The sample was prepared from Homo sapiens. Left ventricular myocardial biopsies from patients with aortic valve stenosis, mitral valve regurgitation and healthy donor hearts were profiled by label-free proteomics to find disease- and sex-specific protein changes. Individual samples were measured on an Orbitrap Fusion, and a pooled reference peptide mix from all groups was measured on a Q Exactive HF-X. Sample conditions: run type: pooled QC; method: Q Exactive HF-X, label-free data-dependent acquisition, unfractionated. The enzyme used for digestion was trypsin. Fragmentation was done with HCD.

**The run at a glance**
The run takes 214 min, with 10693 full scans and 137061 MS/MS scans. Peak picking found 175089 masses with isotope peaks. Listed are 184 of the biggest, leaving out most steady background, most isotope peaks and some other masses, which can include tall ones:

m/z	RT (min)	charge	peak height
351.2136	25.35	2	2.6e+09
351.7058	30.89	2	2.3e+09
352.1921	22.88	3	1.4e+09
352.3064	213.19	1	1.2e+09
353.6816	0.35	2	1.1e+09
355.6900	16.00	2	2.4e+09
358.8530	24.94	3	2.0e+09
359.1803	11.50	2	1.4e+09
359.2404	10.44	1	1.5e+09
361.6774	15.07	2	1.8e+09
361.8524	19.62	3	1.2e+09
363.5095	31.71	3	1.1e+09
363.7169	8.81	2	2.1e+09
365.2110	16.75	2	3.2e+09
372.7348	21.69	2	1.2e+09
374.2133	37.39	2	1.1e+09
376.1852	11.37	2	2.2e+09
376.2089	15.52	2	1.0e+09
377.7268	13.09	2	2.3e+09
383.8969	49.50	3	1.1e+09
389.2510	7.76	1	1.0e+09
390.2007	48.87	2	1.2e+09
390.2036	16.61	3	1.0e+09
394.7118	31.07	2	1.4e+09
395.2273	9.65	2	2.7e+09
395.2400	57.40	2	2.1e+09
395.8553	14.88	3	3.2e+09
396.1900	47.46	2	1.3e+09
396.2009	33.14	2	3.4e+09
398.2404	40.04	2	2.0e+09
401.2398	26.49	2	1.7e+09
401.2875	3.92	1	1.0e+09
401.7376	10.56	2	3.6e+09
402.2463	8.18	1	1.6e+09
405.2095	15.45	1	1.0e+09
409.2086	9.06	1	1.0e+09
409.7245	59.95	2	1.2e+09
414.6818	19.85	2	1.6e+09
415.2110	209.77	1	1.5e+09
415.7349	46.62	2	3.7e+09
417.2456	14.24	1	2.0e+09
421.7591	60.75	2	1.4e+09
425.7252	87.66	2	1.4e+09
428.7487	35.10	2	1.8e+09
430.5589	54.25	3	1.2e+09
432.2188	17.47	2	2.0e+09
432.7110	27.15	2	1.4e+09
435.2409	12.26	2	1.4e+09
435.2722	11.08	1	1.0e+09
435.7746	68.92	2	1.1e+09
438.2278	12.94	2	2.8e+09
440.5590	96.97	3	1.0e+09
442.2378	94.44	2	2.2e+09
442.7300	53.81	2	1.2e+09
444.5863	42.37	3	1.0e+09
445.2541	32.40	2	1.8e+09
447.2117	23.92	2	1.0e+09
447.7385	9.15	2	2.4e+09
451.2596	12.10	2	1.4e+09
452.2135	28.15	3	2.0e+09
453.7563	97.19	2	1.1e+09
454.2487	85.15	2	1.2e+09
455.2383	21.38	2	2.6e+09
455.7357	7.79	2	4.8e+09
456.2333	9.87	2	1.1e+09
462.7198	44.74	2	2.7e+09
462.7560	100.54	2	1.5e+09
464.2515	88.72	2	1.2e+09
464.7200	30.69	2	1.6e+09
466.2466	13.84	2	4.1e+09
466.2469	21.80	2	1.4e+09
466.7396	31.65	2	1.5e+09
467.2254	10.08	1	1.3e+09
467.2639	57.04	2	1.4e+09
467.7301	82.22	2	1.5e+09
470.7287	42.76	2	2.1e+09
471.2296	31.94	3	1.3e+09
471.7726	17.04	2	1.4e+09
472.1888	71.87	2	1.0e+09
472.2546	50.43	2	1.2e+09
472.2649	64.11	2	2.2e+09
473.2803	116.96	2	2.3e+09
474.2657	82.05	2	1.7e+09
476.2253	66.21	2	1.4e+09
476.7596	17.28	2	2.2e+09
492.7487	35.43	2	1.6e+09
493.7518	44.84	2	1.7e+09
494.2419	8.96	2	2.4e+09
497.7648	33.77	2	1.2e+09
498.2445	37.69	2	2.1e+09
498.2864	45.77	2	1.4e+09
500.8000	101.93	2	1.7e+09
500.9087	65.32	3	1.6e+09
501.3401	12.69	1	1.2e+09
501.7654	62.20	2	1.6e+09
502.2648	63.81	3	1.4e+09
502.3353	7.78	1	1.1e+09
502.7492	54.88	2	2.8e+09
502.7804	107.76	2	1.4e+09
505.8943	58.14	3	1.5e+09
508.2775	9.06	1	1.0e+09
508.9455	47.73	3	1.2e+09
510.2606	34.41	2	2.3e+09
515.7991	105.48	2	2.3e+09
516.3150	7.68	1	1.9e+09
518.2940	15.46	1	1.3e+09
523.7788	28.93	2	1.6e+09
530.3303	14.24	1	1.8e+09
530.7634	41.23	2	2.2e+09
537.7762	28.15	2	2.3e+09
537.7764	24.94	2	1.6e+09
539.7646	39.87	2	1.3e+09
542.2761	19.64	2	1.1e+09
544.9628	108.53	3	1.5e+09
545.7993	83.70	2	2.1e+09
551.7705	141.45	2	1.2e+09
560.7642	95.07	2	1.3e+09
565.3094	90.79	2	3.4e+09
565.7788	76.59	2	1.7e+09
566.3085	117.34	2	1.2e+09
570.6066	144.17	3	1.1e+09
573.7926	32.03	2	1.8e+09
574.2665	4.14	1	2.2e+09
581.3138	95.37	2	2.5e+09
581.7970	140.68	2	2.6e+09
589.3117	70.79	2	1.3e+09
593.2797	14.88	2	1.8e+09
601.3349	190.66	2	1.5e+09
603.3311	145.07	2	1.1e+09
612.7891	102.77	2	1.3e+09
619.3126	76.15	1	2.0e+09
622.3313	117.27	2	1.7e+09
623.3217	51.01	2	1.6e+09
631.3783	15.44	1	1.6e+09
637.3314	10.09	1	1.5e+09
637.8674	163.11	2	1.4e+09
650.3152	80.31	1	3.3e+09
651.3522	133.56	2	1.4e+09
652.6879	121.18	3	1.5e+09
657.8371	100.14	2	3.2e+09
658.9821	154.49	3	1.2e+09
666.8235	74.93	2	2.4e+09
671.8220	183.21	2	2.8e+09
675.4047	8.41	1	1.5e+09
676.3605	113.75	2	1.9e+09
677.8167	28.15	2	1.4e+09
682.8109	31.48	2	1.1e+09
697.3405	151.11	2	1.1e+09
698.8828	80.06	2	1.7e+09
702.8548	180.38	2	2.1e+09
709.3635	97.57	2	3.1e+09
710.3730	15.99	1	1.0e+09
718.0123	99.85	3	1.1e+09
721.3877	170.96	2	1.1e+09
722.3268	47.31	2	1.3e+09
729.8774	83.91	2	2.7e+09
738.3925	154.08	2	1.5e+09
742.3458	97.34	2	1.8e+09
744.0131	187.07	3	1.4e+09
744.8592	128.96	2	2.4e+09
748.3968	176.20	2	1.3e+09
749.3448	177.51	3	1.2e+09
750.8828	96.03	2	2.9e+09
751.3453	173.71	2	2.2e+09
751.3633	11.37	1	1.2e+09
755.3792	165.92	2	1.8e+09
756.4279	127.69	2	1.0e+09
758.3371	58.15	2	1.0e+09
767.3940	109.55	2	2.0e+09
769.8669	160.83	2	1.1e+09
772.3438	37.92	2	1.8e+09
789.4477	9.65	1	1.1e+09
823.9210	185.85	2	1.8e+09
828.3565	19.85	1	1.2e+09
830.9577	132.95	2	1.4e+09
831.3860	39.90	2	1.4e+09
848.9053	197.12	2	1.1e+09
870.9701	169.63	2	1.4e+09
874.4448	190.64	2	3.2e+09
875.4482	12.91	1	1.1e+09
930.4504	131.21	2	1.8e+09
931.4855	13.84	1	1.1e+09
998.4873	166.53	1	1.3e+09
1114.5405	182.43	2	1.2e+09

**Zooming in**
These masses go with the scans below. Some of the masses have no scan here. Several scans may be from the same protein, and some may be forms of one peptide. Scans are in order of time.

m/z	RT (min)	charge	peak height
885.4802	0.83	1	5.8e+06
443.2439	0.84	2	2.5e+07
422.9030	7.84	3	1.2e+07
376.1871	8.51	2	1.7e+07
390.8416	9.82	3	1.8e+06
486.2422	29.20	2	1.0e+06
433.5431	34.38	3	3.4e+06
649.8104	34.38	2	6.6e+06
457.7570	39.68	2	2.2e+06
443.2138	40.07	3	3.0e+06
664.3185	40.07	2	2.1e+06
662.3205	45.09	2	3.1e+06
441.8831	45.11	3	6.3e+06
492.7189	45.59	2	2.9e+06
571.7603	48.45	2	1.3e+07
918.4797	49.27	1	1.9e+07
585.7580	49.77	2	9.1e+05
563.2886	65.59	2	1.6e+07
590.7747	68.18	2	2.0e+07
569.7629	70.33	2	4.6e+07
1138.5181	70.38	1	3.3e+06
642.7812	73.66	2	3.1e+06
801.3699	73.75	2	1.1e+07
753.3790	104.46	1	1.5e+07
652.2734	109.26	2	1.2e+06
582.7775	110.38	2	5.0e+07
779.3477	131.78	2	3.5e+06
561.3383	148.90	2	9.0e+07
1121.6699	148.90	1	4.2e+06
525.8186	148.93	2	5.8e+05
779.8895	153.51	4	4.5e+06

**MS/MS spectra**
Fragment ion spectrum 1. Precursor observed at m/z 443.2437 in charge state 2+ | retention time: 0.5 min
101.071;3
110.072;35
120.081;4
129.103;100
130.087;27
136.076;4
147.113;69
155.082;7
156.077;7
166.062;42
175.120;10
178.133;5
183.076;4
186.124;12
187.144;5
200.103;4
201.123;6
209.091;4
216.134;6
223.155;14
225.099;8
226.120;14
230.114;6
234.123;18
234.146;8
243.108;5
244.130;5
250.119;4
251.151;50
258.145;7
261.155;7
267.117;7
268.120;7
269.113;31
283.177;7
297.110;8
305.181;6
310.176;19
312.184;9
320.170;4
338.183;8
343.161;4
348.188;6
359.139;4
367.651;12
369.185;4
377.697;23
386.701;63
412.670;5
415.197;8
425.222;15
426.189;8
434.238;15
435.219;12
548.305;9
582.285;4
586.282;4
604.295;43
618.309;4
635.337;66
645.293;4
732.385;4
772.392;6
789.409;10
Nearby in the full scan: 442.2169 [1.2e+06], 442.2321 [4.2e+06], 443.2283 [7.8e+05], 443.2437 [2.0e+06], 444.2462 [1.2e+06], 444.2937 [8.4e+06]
Peptide call: IHSLSSNK
Probability correct: 99%
From: Isoform 10 of Sorbin and SH3 domain-containing protein 2 (SORBS2, O94875-10) (or a close relative)
Interpreted peaks:
  110.072 H immonium
  129.103 y1-H2O+
  130.087 y1-NH3+
  147.113 y1+
  201.123 int(SL)
  223.155 a2+
  225.099 int(HS)
  244.130 y2-NH3+
  251.151 b2+
  261.155 y2+
  320.170 b3-H2O+
  338.183 b3+
  348.188 y3+
  377.697 y7-H2O++
  386.701 y7++
  434.238 precursor-H2O++
  435.219 y4+
  548.305 y5+
  618.309 y6-NH3+
  635.337 y6+
  772.392 y7+

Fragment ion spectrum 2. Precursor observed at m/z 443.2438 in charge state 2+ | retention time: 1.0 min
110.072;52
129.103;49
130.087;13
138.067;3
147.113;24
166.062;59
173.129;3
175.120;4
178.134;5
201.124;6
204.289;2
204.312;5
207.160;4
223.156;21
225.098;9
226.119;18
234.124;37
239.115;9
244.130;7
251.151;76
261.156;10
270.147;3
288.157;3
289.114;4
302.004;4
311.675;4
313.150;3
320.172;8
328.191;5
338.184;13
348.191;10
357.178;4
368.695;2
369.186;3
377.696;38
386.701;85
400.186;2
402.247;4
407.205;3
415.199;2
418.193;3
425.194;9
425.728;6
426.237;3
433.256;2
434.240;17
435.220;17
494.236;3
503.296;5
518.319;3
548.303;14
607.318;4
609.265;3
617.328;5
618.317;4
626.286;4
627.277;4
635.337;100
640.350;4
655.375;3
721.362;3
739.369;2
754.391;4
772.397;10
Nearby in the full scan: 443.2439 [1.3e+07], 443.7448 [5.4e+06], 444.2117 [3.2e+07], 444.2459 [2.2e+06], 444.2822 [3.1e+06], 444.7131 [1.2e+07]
Same precursor as scan 1. The peaks in common include that scan's y1+, y2+, y3+, y4+, y5+, y6+, y7+ and y7++.
Peptide call: IHSLSSNK
Probability correct: 99%
From: Isoform 10 of Sorbin and SH3 domain-containing protein 2 (SORBS2, O94875-10) (or a close relative)
Interpreted peaks:
  110.072 H immonium
  129.103 y1-H2O+
  130.087 y1-NH3+
  147.113 y1+
  173.129 int(SL-CO)
  201.124 int(SL)
  223.156 a2+
  225.098 int(HS)
  244.130 y2-NH3+
  251.151 b2+
  261.156 y2+
  270.147 int(SLS-H2O)
  288.157 int(SLS)
  289.114 int(SSN)
  320.172 b3-H2O+
  338.184 b3+
  348.191 y3+
  377.696 y7-H2O++
  386.701 y7++
  418.193 y4-NH3+
  433.256 b4-H2O+
  434.240 precursor-H2O++
  435.220 y4+
  548.303 y5+
  607.318 b6-H2O+
  617.328 y6-H2O+
  635.337 y6+
  721.362 b7-H2O+
  739.369 b7+
  754.391 y7-H2O+
  772.397 y7+

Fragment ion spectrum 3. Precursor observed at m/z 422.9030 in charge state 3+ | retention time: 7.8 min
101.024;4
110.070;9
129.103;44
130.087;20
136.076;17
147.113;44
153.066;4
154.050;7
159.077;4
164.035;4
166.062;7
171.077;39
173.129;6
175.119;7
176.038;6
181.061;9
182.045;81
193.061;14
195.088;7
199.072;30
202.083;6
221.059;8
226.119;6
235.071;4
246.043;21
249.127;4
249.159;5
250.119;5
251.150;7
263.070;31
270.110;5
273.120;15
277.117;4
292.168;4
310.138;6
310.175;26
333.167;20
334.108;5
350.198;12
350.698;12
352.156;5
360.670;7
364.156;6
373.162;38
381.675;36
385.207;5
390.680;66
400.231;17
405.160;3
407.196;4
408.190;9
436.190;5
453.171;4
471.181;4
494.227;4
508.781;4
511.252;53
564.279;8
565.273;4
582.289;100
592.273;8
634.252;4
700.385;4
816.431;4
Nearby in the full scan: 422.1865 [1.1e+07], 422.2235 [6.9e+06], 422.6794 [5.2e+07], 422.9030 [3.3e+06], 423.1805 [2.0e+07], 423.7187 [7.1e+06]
Peptide call: none found

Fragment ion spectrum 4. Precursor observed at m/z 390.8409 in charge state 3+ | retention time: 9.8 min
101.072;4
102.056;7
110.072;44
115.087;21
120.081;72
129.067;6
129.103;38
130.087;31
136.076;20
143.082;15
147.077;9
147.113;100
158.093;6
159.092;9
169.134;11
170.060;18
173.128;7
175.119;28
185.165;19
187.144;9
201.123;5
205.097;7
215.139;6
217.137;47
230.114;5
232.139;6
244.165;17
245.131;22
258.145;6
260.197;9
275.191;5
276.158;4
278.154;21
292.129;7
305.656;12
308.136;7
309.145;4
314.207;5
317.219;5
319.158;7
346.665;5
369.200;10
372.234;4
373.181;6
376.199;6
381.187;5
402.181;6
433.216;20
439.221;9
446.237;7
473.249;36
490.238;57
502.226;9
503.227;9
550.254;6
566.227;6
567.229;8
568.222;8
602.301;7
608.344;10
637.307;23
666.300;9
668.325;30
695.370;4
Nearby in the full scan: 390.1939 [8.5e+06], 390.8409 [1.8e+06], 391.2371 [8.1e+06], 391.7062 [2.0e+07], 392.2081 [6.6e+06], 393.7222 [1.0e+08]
Peptide call: WYEGEHHGR
Probability correct: 50%
From: Isoform 10 of Sorbin and SH3 domain-containing protein 2 (SORBS2, O94875-10) (or a close relative), if the peptide is right
Interpreted peaks:
  102.056 E immonium
  110.072 H immonium
  136.076 Y immonium
  158.093 y1-NH3+
  159.092 W immonium
  175.119 y1+
  232.139 y2+
  309.145 y5-H2O++
  346.665 y6++
  369.200 y3+
  402.181 y7-H2O++

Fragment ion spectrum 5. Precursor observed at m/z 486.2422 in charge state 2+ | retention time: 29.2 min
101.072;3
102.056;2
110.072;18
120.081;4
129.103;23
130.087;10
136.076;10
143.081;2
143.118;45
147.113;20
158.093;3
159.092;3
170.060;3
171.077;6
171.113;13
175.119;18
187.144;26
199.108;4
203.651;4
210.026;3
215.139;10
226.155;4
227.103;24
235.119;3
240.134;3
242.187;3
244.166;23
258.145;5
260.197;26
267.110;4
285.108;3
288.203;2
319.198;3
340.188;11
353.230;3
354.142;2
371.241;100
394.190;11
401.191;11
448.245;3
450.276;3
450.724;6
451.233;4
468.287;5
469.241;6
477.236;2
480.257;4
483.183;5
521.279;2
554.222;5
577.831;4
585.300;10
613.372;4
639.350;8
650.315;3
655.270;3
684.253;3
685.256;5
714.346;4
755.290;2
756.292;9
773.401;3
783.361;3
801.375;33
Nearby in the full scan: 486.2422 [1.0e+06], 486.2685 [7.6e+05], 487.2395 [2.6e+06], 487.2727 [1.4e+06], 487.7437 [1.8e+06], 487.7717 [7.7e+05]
Peptide call: AVSEHEATK
Probability correct: 99%
From: Serotransferrin (TF, P02787)
Interpreted peaks:
  102.056 E immonium
  110.072 H immonium
  129.103 y1-H2O+
  130.087 y1-NH3+
  143.118 a2+
  147.113 y1+
  171.113 b2+
  240.134 b3-H2O+
  258.145 b3+
  319.198 y3+
  354.142 int(SEH)
  401.191 y7++
  448.245 y4+
  450.724 y8++
  477.236 precursor-H2O++
  483.183 int(SEHE)
  585.300 y5+
  714.346 y6+
  783.361 y7-H2O+
  801.375 y7+

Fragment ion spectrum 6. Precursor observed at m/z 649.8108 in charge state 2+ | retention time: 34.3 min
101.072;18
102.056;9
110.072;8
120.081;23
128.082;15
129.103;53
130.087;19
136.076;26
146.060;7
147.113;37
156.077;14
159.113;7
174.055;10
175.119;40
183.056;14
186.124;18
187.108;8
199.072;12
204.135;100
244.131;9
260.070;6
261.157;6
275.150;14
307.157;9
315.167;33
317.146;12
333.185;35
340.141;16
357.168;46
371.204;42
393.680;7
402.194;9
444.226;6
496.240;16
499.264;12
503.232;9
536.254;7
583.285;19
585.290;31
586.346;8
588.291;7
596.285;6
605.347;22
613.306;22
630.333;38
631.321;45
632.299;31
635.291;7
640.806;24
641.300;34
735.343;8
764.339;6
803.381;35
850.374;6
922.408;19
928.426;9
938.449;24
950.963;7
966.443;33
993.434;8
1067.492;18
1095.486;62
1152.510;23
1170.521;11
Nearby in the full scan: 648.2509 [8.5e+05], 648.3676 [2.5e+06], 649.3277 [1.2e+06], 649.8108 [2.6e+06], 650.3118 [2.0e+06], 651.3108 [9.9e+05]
Peptide call: RVDQNW(kyn)YEGK
Probability correct: 90%
From: Isoform 10 of Sorbin and SH3 domain-containing protein 2 (SORBS2, O94875-10) (or a close relative)
Interpreted peaks:
  101.072 Q immonium
  102.056 E immonium
  129.103 y1-H2O+
  130.087 y1-NH3+
  136.076 Y immonium
  147.113 y1+
  186.124 y2-H2O+
  187.108 y2-NH3+
  204.135 y2+
  307.157 b5++
  315.167 y3-H2O+
  371.204 b3+
  393.680 b6-NH3++
  402.194 b6++
  496.240 y4+
  499.264 b4+
  596.285 b5-NH3+
  613.306 b5+
  640.806 precursor-H2O++
  641.300 precursor-NH3++
  803.381 b6+
  938.449 a7+
  966.443 b7+
  1067.492 a8+
  1095.486 b8+
  1152.510 b9+

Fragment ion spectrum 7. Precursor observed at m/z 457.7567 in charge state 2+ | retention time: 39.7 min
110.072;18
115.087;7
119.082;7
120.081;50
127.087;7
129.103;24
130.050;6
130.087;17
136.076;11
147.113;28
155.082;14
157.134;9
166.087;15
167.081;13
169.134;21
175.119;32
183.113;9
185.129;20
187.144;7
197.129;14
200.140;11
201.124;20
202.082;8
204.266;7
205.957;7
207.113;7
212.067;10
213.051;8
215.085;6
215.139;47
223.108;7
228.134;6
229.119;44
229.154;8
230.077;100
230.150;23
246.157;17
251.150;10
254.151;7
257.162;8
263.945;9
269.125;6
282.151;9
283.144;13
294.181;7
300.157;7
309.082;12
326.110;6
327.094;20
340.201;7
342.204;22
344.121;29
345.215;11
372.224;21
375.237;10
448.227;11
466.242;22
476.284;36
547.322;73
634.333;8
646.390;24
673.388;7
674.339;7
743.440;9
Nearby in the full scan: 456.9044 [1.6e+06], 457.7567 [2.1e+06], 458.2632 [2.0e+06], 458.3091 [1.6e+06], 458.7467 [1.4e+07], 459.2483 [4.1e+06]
Peptide call: GGGPVATLSR
Probability correct: 99%
From: Splicing regulator ARVCF (ARVCF, O00192)
Interpreted peaks:
  175.119 y1+
  269.125 b4+
  372.224 y7++
  375.237 y3+
  476.284 y4+
  547.322 y5+
  646.390 y6+
  743.440 y7+

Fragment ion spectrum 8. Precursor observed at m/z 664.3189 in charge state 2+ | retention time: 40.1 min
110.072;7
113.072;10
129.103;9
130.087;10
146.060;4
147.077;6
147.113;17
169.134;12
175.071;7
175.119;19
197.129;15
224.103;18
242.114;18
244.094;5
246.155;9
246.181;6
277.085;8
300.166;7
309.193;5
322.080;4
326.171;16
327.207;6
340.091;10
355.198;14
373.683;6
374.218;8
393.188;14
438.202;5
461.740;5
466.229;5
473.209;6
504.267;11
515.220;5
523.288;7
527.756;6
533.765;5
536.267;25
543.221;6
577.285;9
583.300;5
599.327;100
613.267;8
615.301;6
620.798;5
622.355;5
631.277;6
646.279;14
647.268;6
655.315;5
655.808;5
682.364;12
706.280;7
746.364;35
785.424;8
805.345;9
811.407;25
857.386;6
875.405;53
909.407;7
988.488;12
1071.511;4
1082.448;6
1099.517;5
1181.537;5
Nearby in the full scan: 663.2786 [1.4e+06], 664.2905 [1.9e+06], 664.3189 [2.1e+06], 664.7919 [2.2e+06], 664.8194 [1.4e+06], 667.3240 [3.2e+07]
Peptide call: SSSSGHYVSW(kyn)VK
Probability correct: 90%
From: Ubiquitin carboxyl-terminal hydrolase 14 (USP14, P54578)
Interpreted peaks:
  110.072 H immonium
  129.103 y1-H2O+
  130.087 y1-NH3+
  147.077 a2+
  147.113 y1+
  175.071 b2+
  244.094 b3-H2O+
  246.181 y2+
  461.740 y7++
  515.220 a6+
  523.288 y4+
  533.765 y9++
  543.221 b6+
  577.285 y10++
  620.798 y11++
  622.355 y5+
  655.315 precursor-H2O++
  655.808 precursor-NH3++
  706.280 b7+
  785.424 y6+
  805.345 b8+
  1082.448 b10+
  1181.537 b11+

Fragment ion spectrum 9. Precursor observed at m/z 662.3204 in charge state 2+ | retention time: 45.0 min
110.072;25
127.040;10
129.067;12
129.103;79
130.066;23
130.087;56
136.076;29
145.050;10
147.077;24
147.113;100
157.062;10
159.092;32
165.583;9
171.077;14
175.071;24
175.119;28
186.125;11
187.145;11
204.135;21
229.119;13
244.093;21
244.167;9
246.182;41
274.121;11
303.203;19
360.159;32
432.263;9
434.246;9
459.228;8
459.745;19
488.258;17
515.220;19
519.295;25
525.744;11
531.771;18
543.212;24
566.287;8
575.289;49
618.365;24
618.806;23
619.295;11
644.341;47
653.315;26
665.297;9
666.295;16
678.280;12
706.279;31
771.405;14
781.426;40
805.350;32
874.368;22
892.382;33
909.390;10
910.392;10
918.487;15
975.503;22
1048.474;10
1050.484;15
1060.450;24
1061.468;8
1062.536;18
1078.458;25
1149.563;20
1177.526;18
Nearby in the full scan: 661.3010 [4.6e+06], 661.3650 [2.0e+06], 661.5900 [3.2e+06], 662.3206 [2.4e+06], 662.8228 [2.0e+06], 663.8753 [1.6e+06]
Compared with scan 8, this peptide measures about 4.00 Da lighter. Recurring here: scan 8's b2+, b6+, b7+, b8+, y1+ and y2+. Moved by the same mass: that scan's b10+ to 1078.458, b11+ to 1177.526, y4+ to 519.295, y5+ to 618.365, y6+ to 781.426.
Peptide call: SSSSGHYVSWVK
Probability correct: 99%
From: Ubiquitin carboxyl-terminal hydrolase 14 (USP14, P54578)
Interpreted peaks:
  110.072 H immonium
  129.103 y1-H2O+
  130.087 y1-NH3+
  136.076 Y immonium
  147.077 a2+
  147.113 y1+
  157.062 b2-H2O+
  159.092 W immonium
  175.071 b2+
  244.093 b3-H2O+
  246.182 y2+
  274.121 int(SW)
  432.263 y3+
  459.745 y7++
  488.258 y8++
  515.220 a6+
  519.295 y4+
  531.771 y9++
  543.212 b6+
  566.287 y10-H2O++
  575.289 y10++
  618.365 y5+
  618.806 y11++
  653.315 precursor-H2O++
  706.279 b7+
  781.426 y6+
  805.350 b8+
  874.368 b9-H2O+
  892.382 b9+
  918.487 y7+
  975.503 y8+
  1060.450 b10-H2O+
  1062.536 y9+
  1078.458 b10+
  1149.563 y10+
  1177.526 b11+

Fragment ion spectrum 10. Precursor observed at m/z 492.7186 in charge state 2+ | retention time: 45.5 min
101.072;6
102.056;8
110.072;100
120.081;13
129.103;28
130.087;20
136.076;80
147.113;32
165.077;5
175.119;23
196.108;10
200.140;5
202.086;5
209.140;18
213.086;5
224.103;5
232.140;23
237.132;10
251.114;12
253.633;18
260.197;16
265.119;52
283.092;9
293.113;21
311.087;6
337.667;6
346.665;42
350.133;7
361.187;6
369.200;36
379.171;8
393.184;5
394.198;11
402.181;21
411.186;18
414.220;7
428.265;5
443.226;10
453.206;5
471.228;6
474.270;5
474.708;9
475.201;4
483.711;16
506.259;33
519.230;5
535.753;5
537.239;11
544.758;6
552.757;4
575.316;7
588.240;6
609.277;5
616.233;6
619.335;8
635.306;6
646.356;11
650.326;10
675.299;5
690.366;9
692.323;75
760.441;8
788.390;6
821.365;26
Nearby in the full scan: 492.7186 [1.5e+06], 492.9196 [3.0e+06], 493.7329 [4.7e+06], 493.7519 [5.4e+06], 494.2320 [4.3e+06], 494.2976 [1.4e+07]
Peptide call: YEGEHHGR
Probability correct: 99%
From: Isoform 10 of Sorbin and SH3 domain-containing protein 2 (SORBS2, O94875-10) (or a close relative)
Interpreted peaks:
  102.056 E immonium
  110.072 H immonium
  136.076 Y immonium
  175.119 y1+
  232.140 y2+
  253.633 y4++
  265.119 a2+
  293.113 b2+
  346.665 y6++
  350.133 b3+
  369.200 y3+
  402.181 y7-H2O++
  411.186 y7++
  483.711 precursor-H2O++
  506.259 y4+
  588.240 a5+
  616.233 b5+
  635.306 y5+
  675.299 y6-NH3+
  692.323 y6+
  821.365 y7+

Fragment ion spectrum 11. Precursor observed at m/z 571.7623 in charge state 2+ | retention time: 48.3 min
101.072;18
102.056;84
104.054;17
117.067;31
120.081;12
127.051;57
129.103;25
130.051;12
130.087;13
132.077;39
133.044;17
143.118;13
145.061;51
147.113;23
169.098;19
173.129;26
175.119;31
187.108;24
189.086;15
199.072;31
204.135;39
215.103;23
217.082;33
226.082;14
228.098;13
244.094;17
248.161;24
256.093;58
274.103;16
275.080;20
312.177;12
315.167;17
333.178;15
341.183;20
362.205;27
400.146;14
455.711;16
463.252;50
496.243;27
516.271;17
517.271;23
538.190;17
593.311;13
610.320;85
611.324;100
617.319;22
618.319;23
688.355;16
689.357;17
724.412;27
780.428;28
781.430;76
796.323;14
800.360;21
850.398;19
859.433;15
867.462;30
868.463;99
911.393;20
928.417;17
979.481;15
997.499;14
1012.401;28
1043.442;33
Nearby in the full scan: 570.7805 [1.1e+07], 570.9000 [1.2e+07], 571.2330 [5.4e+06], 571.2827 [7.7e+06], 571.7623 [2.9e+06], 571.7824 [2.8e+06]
Compared with scan 6, the neutral mass is about 156.10 Da lighter. Shared peaks include that scan's y1+, y2+ and y4+. Moved by the same mass: that scan's b3+ to 215.103 (b2+ here).
Peptide call: VDQNW(kyn)YEGK
Probability correct: 90%
From: Isoform 10 of Sorbin and SH3 domain-containing protein 2 (SORBS2, O94875-10) (or a close relative)
Interpreted peaks:
  101.072 Q immonium
  102.056 E immonium
  129.103 y1-H2O+
  130.087 y1-NH3+
  147.113 y1+
  187.108 a2+
  204.135 y2+
  215.103 b2+
  315.167 a3+
  333.178 y3+
  455.711 y7-H2O++
  496.243 y4+
  800.360 y6+
  911.393 y7-NH3+
  928.417 y7+
  1043.442 y8+

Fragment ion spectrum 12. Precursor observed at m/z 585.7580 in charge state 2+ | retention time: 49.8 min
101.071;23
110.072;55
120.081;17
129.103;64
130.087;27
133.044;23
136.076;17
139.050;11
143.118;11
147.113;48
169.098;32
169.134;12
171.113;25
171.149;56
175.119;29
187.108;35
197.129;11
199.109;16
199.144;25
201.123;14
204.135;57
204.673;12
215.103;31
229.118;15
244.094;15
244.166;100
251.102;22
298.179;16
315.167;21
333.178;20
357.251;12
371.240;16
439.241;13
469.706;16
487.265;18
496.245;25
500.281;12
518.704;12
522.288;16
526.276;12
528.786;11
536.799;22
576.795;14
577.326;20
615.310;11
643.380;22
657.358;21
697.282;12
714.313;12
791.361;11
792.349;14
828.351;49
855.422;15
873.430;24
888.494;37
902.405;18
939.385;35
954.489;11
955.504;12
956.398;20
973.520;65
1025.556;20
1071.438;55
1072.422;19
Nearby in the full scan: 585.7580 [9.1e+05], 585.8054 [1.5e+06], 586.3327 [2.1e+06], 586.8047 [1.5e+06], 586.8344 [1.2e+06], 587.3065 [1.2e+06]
Against scan 11, this peptide measures about 27.99 Da heavier. The peaks in common include scan 11's b2+, y1+, y2+, y3+ and y4+. Moved by the same mass: that scan's y6+ to 828.351, y8+ to 1071.438.
Peptide call: VDQNW(diox)YEGK
Probability correct: 90%
From: Isoform 10 of Sorbin and SH3 domain-containing protein 2 (SORBS2, O94875-10) (or a close relative)
Interpreted peaks:
  101.071 Q immonium
  129.103 y1-H2O+
  130.087 y1-NH3+
  136.076 Y immonium
  147.113 y1+
  187.108 a2+
  204.135 y2+
  215.103 b2+
  315.167 a3+
  333.178 y3+
  469.706 y7-H2O++
  496.245 y4+
  697.282 y5-NH3+
  714.313 y5+
  828.351 y6+
  939.385 y7-NH3+
  1071.438 y8+

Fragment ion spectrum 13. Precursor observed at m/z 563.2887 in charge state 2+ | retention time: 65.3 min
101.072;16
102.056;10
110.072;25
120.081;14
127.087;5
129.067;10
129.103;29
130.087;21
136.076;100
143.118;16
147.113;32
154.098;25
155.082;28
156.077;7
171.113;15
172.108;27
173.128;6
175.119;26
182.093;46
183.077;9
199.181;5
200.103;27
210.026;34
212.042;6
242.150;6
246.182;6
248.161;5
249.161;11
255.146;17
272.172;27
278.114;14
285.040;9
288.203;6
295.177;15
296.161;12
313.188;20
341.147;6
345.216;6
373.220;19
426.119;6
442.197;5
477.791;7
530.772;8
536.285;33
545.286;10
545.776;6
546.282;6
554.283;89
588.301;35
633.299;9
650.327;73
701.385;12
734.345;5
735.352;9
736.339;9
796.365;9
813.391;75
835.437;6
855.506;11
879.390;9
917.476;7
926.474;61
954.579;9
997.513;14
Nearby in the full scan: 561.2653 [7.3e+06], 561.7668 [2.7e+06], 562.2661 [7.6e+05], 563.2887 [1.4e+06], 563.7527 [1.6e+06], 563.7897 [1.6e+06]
Peptide call: QALYNYTPR
Probability correct: 99%
From: Isoform 10 of Sorbin and SH3 domain-containing protein 2 (SORBS2, O94875-10) (or a close relative)
Interpreted peaks:
  101.072 a1+
  136.076 Y immonium
  172.108 a2+
  175.119 y1+
  182.093 b2-H2O+
  183.077 b2-NH3+
  200.103 b2+
  255.146 y2-NH3+
  272.172 y2+
  278.114 int(YN)
  295.177 b3-H2O+
  296.161 b3-NH3+
  313.188 b3+
  373.220 y3+
  536.285 y4+
  554.283 precursor-H2O++
  633.299 y5-NH3+
  650.327 y5+
  735.352 b6-H2O+
  736.339 b6-NH3+
  796.365 y6-NH3+
  813.391 y6+
  926.474 y7+
  997.513 y8+

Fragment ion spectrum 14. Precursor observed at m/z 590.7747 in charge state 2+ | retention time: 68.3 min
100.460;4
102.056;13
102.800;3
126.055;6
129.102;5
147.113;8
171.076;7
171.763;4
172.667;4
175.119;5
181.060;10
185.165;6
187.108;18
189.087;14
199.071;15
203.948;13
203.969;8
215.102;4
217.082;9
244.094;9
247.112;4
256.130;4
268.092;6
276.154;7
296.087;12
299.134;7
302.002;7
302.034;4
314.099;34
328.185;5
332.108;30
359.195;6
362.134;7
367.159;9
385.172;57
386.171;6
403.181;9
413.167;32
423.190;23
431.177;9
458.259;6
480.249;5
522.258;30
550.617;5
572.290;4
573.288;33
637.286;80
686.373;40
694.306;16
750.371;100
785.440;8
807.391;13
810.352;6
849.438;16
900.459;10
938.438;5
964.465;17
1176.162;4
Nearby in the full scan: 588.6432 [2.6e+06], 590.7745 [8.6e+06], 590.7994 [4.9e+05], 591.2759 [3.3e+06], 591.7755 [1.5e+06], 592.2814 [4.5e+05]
Peptide call: ESDVIDVM(ox)EK
Probability correct: 99%
From: Isoform 10 of Sorbin and SH3 domain-containing protein 2 (SORBS2, O94875-10) (or a close relative)
Interpreted peaks:
  102.056 a1+
  129.102 y1-H2O+
  147.113 y1+
  187.108 int(DV-CO)
  189.087 a2+
  199.071 b2-H2O+
  215.102 int(DV)
  217.082 b2+
  247.112 int(VM(ox))
  276.154 y2+
  314.099 b3-H2O+
  328.185 int(DVI)
  332.108 b3+
  359.195 y3-CH4SO+
  403.181 a4+
  413.167 b4-H2O+
  423.190 y3+
  431.177 b4+
  458.259 y4-CH4SO+
  522.258 y4+
  573.288 y5-CH4SO+
  637.286 y5+
  686.373 y6-CH4SO+
  750.371 y6+
  785.440 y7-CH4SO+
  849.438 y7+
  964.465 y8+

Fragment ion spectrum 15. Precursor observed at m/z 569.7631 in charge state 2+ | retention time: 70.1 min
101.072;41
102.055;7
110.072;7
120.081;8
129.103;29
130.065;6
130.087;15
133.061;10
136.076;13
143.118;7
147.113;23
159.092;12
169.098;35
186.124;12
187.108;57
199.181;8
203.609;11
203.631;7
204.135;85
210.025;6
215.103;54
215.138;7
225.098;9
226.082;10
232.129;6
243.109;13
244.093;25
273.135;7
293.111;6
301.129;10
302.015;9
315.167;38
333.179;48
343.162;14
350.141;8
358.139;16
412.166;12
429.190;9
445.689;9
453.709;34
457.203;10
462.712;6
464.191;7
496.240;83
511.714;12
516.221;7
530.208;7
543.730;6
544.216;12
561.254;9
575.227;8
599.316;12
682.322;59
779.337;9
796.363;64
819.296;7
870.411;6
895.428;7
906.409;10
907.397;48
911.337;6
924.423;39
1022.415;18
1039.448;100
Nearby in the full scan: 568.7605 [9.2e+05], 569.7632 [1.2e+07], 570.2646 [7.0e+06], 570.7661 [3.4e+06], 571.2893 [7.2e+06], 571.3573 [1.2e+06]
Against scan 11, the neutral mass is about 4.00 Da lighter. The peaks in common include that scan's b2+, y1+, y2+, y3+ and y4+. Shifted by that mass: that scan's y6+ to 796.363, y7+ to 924.423, y8+ to 1039.448.
Peptide call: VDQNWYEGK
Probability correct: 99%
From: Isoform 10 of Sorbin and SH3 domain-containing protein 2 (SORBS2, O94875-10) (or a close relative)
Interpreted peaks:
  101.072 Q immonium
  102.055 E immonium
  129.103 y1-H2O+
  130.087 y1-NH3+
  136.076 Y immonium
  147.113 y1+
  159.092 W immonium
  186.124 y2-H2O+
  187.108 a2+
  204.135 y2+
  215.103 b2+
  243.109 int(QN)
  244.093 int(DQ)
  273.135 int(NW-CO)
  293.111 int(YE)
  301.129 int(NW)
  315.167 a3+
  333.179 y3+
  343.162 b3+
  429.190 int(QNW)
  453.709 y7-H2O++
  457.203 b4+
  462.712 y7++
  464.191 int(NWY)
  496.240 y4+
  511.714 y8-NH3++
  544.216 int(DQNW)
  561.254 precursor-NH3++
  682.322 y5+
  779.337 y6-NH3+
  796.363 y6+
  906.409 y7-H2O+
  907.397 y7-NH3+
  924.423 y7+
  1022.415 y8-NH3+
  1039.448 y8+

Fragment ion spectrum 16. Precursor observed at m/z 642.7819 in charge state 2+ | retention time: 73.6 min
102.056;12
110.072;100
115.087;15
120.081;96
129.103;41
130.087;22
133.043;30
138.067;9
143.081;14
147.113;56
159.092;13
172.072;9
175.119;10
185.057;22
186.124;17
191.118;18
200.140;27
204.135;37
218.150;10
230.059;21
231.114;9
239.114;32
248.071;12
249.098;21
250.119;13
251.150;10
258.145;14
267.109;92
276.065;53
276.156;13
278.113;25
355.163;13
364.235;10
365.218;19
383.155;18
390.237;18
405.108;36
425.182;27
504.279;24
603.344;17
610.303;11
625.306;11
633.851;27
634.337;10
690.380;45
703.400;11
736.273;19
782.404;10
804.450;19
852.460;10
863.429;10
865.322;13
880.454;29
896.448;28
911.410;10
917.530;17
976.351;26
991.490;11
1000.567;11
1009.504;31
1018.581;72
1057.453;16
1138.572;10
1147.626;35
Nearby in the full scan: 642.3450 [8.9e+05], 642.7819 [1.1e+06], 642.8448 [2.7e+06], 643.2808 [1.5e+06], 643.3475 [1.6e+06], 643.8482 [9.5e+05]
Peptide call: C(cam)DEW(kyn)SVNSVGK
Probability correct: 90%
From: Serotransferrin (TF, P02787)
Interpreted peaks:
  102.056 E immonium
  129.103 y1-H2O+
  130.087 y1-NH3+
  133.043 a1+
  147.113 y1+
  159.092 W immonium
  186.124 y2-H2O+
  204.135 y2+
  248.071 a2+
  276.065 b2+
  390.237 y4+
  405.108 b3+
  504.279 y5+
  603.344 y6+
  690.380 y7+
  863.429 y8-NH3+
  880.454 y8+
  991.490 y9-H2O+
  1009.504 y9+

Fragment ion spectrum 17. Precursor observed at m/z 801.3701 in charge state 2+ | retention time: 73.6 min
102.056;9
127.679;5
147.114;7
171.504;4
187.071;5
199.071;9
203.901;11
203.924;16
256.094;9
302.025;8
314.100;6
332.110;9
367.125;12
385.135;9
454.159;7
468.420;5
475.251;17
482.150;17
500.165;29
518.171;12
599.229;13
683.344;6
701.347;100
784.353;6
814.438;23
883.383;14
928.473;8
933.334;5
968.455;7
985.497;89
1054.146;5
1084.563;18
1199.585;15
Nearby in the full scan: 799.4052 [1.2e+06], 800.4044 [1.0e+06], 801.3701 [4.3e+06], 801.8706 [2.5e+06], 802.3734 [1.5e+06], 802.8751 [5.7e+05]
Peptide call: EGSEDVGNLPEAQEK
Probability correct: 99%
From: SH3 domain-binding glutamic acid-rich protein (SH3BGR, P55822)
Interpreted peaks:
  102.056 a1+
  147.114 y1+
  187.071 b2+
  256.094 b3-H2O+
  314.100 int(SED-H2O)
  332.110 int(SED)
  385.135 b4-H2O+
  475.251 y4+
  500.165 b5-H2O+
  518.171 b5+
  599.229 b6-H2O+
  683.344 y6-H2O+
  701.347 y6+
  814.438 y7+
  883.383 b9-H2O+
  928.473 y8+
  968.455 y9-NH3+
  985.497 y9+
  1084.563 y10+
  1199.585 y11+

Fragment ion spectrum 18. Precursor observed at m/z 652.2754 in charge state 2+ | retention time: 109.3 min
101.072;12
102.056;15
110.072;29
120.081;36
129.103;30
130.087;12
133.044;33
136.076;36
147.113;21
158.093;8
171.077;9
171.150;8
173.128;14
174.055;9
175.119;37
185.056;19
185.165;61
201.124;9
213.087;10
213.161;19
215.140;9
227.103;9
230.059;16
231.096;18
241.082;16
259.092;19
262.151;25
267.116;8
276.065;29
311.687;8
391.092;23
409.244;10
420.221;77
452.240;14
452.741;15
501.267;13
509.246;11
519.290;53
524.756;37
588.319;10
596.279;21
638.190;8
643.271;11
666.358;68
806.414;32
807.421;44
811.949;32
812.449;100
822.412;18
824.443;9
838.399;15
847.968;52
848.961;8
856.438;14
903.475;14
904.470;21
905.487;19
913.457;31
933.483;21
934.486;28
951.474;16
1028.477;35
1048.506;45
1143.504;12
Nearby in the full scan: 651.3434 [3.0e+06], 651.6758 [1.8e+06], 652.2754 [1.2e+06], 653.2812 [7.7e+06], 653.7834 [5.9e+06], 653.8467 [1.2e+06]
Peptide call: C(cam)DDGW(kyn)FVGTSR
Probability correct: 90%
From: Isoform 10 of Sorbin and SH3 domain-containing protein 2 (SORBS2, O94875-10) (or a close relative)
Interpreted peaks:
  120.081 F immonium
  133.044 a1+
  158.093 y1-NH3+
  175.119 y1+
  262.151 y2+
  276.065 b2+
  391.092 b3+
  420.221 y4+
  519.290 y5+
  638.190 b5+
  643.271 precursor-H2O++
  666.358 y6+
  856.438 y7+
  913.457 y8+
  1028.477 y9+
  1143.504 y10+

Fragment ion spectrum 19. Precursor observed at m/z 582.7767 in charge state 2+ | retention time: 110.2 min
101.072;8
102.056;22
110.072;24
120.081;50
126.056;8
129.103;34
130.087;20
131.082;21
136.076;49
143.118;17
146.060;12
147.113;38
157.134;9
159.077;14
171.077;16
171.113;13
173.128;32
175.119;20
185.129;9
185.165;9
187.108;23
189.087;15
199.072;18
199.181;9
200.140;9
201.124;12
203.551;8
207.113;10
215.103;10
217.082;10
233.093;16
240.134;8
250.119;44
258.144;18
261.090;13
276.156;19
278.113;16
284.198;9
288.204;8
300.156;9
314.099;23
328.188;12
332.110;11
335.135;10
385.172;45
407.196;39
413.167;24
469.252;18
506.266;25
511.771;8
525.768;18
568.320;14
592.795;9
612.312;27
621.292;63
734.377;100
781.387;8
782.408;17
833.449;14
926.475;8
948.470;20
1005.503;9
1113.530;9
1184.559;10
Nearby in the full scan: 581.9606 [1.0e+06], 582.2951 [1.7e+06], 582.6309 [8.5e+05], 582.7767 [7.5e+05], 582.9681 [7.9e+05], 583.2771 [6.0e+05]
Compared with scan 14, the neutral mass is about 16.00 Da lighter. The peaks in common include scan 14's b2+, b3+, y1+ and y2+. Shifted by that mass: that scan's y3+ to 407.196, y4+ to 506.266, y5+ to 621.292, y6+ to 734.377, y7+ to 833.449.
Peptide call: ESDVIDVMEK
Probability correct: 99%
From: Isoform 10 of Sorbin and SH3 domain-containing protein 2 (SORBS2, O94875-10) (or a close relative)
Interpreted peaks:
  102.056 a1+
  129.103 y1-H2O+
  130.087 y1-NH3+
  147.113 y1+
  189.087 a2+
  199.072 b2-H2O+
  217.082 b2+
  258.144 y2-H2O+
  276.156 y2+
  314.099 b3-H2O+
  328.188 int(DVI)
  332.110 b3+
  407.196 y3+
  413.167 b4-H2O+
  506.266 y4+
  621.292 y5+
  734.377 y6+
  833.449 y7+
  948.470 y8+
Probably co-isolated: NYGILADATEQVGQHK, 3+, precursor 581.96. Ions: b2+ 278.113, b3+ 335.135, y4+ 469.252, y5+ 568.320, y8+ 926.475

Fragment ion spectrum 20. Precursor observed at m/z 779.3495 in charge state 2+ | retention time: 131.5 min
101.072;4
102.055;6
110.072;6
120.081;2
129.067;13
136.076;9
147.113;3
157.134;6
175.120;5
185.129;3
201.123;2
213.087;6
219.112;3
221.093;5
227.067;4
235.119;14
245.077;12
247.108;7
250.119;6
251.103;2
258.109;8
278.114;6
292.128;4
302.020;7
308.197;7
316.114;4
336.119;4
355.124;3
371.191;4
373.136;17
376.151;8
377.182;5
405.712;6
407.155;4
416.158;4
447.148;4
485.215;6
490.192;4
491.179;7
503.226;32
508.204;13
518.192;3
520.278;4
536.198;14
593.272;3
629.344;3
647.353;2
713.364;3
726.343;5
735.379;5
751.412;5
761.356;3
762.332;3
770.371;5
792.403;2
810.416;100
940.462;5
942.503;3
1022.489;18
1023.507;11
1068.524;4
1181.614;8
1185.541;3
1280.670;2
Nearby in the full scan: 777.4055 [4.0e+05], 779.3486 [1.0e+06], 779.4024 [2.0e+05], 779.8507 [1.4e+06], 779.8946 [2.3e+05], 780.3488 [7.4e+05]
Peptide call: GAEDYPDPPIPHSY
Probability correct: 99%
From: Isoform 10 of Sorbin and SH3 domain-containing protein 2 (SORBS2, O94875-10) (or a close relative)
Interpreted peaks:
  101.072 a2+
  102.055 E immonium
  110.072 H immonium
  129.067 b2+
  136.076 Y immonium
  213.087 int(PD)
  227.067 int(ED-H2O)
  235.119 int(PH)
  245.077 int(ED)
  251.103 y2-H2O+
  258.109 b3+
  308.197 int(PPI)
  316.114 int(AED)
  355.124 b4-H2O+
  373.136 b4+
  376.151 int(DYP)
  405.712 y7++
  485.215 y4-H2O+
  491.179 int(DYPD)
  503.226 y4+
  508.204 a5+
  518.192 b5-H2O+
  520.278 int(PDPPI)
  536.198 b5+
  629.344 int(PPIPHS)
  713.364 y6+
  792.403 y7-H2O+
  810.416 y7+
  1022.489 y9+

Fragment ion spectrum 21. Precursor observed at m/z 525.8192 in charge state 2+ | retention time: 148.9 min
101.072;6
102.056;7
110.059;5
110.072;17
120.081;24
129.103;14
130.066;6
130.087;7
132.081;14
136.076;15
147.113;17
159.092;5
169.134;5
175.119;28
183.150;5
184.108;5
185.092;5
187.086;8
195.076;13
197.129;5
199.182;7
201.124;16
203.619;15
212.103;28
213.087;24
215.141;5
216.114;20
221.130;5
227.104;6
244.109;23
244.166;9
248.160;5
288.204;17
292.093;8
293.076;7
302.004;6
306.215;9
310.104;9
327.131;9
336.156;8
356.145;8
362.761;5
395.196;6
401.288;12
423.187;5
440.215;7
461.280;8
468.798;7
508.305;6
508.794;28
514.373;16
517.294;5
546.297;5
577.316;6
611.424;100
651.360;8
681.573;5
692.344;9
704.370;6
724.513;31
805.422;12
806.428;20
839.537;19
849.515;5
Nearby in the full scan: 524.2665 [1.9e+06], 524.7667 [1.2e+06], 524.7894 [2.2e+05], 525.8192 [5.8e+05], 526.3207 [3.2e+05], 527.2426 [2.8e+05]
Peptide call: NPDLPILIR
Probability correct: 99%
From: NADH dehydrogenase [ubiquinone] 1 alpha subcomplex subunit 2 (NDUFA2, O43678)
Interpreted peaks:
  175.119 y1+
  184.108 a2+
  185.092 int(PD-CO)
  195.076 b2-NH3+
  212.103 b2+
  213.087 int(PD)
  288.204 y2+
  306.215 y5++
  310.104 b3-NH3+
  327.131 b3+
  362.761 y6++
  401.288 y3+
  423.187 b4-NH3+
  440.215 b4+
  468.798 y8++
  514.373 y4+
  611.424 y5+
  724.513 y6+
  839.537 y7+

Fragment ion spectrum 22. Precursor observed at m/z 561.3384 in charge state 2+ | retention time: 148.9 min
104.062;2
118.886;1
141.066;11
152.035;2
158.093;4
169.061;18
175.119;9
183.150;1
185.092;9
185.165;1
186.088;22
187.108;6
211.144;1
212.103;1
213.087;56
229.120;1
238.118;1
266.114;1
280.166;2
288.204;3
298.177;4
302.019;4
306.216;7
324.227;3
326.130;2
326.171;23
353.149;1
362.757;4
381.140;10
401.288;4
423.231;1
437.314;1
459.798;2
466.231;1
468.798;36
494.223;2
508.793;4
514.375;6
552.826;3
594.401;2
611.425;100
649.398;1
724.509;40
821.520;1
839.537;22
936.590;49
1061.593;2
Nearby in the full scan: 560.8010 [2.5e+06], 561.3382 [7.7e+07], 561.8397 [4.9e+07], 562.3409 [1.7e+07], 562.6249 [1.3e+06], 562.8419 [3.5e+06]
Relative to scan 21, the neutral mass is about 71.04 Da heavier. The two peak together, so the shorter may have broken off the longer in the ion source. The peaks in common include scan 21's y3+, y4+, y5+, y5++, y6+, y6++, y7+ and y8++.
Peptide call: ANPDLPILIR
Probability correct: 99%
From: NADH dehydrogenase [ubiquinone] 1 alpha subcomplex subunit 2 (NDUFA2, O43678)
Interpreted peaks:
  158.093 a2+
  169.061 b2-NH3+
  175.119 y1+
  183.150 int(LP-CO)
  185.092 int(PD-CO)
  186.088 b2+
  211.144 int(LP)
  212.103 int(NP)
  213.087 int(PD)
  229.120 int(DL)
  266.114 b3-NH3+
  288.204 y2+
  306.216 y5++
  324.227 int(LPI)
  326.171 int(PDL)
  362.757 y6++
  381.140 b4-NH3+
  401.288 y3+
  437.314 int(LPIL)
  459.798 y8-H2O++
  468.798 y8++
  494.223 b5-NH3+
  514.375 y4+
  552.826 precursor-NH3++
  594.401 y5-NH3+
  611.425 y5+
  724.509 y6+
  821.520 y7-H2O+
  839.537 y7+
  936.590 y8+

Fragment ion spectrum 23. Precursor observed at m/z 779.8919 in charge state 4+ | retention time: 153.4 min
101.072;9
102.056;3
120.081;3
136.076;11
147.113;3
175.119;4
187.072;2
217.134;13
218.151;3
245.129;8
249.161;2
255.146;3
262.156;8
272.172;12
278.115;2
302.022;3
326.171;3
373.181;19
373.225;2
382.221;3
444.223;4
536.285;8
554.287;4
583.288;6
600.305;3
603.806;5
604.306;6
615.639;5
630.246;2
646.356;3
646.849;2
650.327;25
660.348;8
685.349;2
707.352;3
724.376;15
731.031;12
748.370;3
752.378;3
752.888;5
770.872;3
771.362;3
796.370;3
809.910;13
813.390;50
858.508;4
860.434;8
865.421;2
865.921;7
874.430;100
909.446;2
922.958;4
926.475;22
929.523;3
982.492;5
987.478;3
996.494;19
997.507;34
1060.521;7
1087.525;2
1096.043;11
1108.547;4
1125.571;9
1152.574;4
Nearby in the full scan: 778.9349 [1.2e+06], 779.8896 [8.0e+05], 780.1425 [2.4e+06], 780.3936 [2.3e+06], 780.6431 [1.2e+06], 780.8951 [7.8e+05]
Compared with scan 13, the neutral mass is about 1990.98 Da heavier. The peaks in common include scan 13's y1+, y2+, y4+, y5+, y6+, y7+ and y8+.
Peptide call: PQRPVFTHENIQGGGEPFQALYNYTPR
Probability correct: 99%
From: Isoform 10 of Sorbin and SH3 domain-containing protein 2 (SORBS2, O94875-10) (or a close relative)
Interpreted peaks:
  101.072 Q immonium
  102.056 E immonium
  120.081 F immonium
  136.076 Y immonium
  175.119 y1+
  187.072 int(GE)
  217.134 int(PF-CO)
  245.129 int(PF)
  255.146 y2-NH3+
  272.172 y2+
  278.115 int(YN)
  382.221 b3+
  444.223 int(PFQA)
  536.285 y4+
  554.287 y9-H2O++
  583.288 b16+++
  603.806 b10++
  604.306 b10++ isotope
  615.639 b17+++
  650.327 y5+
  660.348 b11++
  685.349 y11++
  707.352 b19+++
  724.376 b12++
  731.031 b20+++
  752.888 b13++
  796.370 y6-NH3+
  809.910 b15++
  813.390 y6+
  865.421 b16-H2O++
  865.921 b16-NH3++
  874.430 b16++
  909.446 y7-NH3+
  922.958 b17++
  926.475 y7+
  987.478 b18-H2O++
  996.494 b18++
  997.507 y8+
  1060.521 b19++
  1087.525 b20-NH3++
  1096.043 b20++
  1108.547 y9-NH3+
  1125.571 y9+
  1152.574 b21++

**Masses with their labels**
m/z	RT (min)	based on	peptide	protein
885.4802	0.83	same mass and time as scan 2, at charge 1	IHSLSSNK	SORBS2 (or a close relative)
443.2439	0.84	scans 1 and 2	IHSLSSNK	SORBS2 (or a close relative)
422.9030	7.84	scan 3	unknown	-
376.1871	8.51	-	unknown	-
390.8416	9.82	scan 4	WYEGEHHGR (uncertain)	SORBS2 (or a close relative), if the peptide is right
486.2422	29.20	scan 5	AVSEHEATK	TF
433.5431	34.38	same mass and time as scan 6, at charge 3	RVDQNW(kyn)YEGK	SORBS2 (or a close relative)
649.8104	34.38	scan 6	RVDQNW(kyn)YEGK	SORBS2 (or a close relative)
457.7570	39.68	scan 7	GGGPVATLSR	ARVCF
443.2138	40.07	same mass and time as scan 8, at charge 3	SSSSGHYVSW(kyn)VK	USP14
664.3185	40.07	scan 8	SSSSGHYVSW(kyn)VK	USP14
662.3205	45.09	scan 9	SSSSGHYVSWVK	USP14
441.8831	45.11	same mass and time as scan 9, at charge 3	SSSSGHYVSWVK	USP14
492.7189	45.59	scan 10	YEGEHHGR	SORBS2 (or a close relative)
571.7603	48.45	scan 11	VDQNW(kyn)YEGK	SORBS2 (or a close relative)
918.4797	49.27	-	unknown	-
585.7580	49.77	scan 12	VDQNW(diox)YEGK	SORBS2 (or a close relative)
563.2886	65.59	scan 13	QALYNYTPR	SORBS2 (or a close relative)
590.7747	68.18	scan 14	ESDVIDVM(ox)EK	SORBS2 (or a close relative)
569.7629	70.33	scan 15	VDQNWYEGK	SORBS2 (or a close relative)
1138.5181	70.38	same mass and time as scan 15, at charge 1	VDQNWYEGK	SORBS2 (or a close relative)
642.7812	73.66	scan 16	C(cam)DEW(kyn)SVNSVGK	TF
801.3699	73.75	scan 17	EGSEDVGNLPEAQEK	SH3BGR
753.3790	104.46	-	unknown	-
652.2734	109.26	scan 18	C(cam)DDGW(kyn)FVGTSR	SORBS2 (or a close relative)
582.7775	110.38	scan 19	ESDVIDVMEK	SORBS2 (or a close relative)
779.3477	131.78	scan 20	GAEDYPDPPIPHSY	SORBS2 (or a close relative)
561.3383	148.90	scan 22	ANPDLPILIR	NDUFA2
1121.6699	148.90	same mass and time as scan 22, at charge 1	ANPDLPILIR	NDUFA2
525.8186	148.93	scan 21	NPDLPILIR	NDUFA2
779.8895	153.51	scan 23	PQRPVFTHENIQGGGEPFQALYNYTPR	SORBS2 (or a close relative)

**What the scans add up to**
- Scans 1, 2, 6, 10, 11, 12, 13, 14, 15, 18, 19, 20 and 23: 9 peptides of Isoform 10 of Sorbin and SH3 domain-containing protein 2 (SORBS2, O94875-10). These scans cover residues 625-632, 694-703, 727-740, 745-779 and 788-808 of its 824 residues. Each could also come from a close relative. Scan 4 may belong here too.
- Scans 5 and 16: 2 peptides of Serotransferrin (TF, P02787). These scans cover residues 29-37 and 374-384 of its 698 residues.
- Scans 21 and 22: 2 peptides of NADH dehydrogenase [ubiquinone] 1 alpha subcomplex subunit 2 (NDUFA2, O43678). These scans cover residues 47-56 of its 99 residues.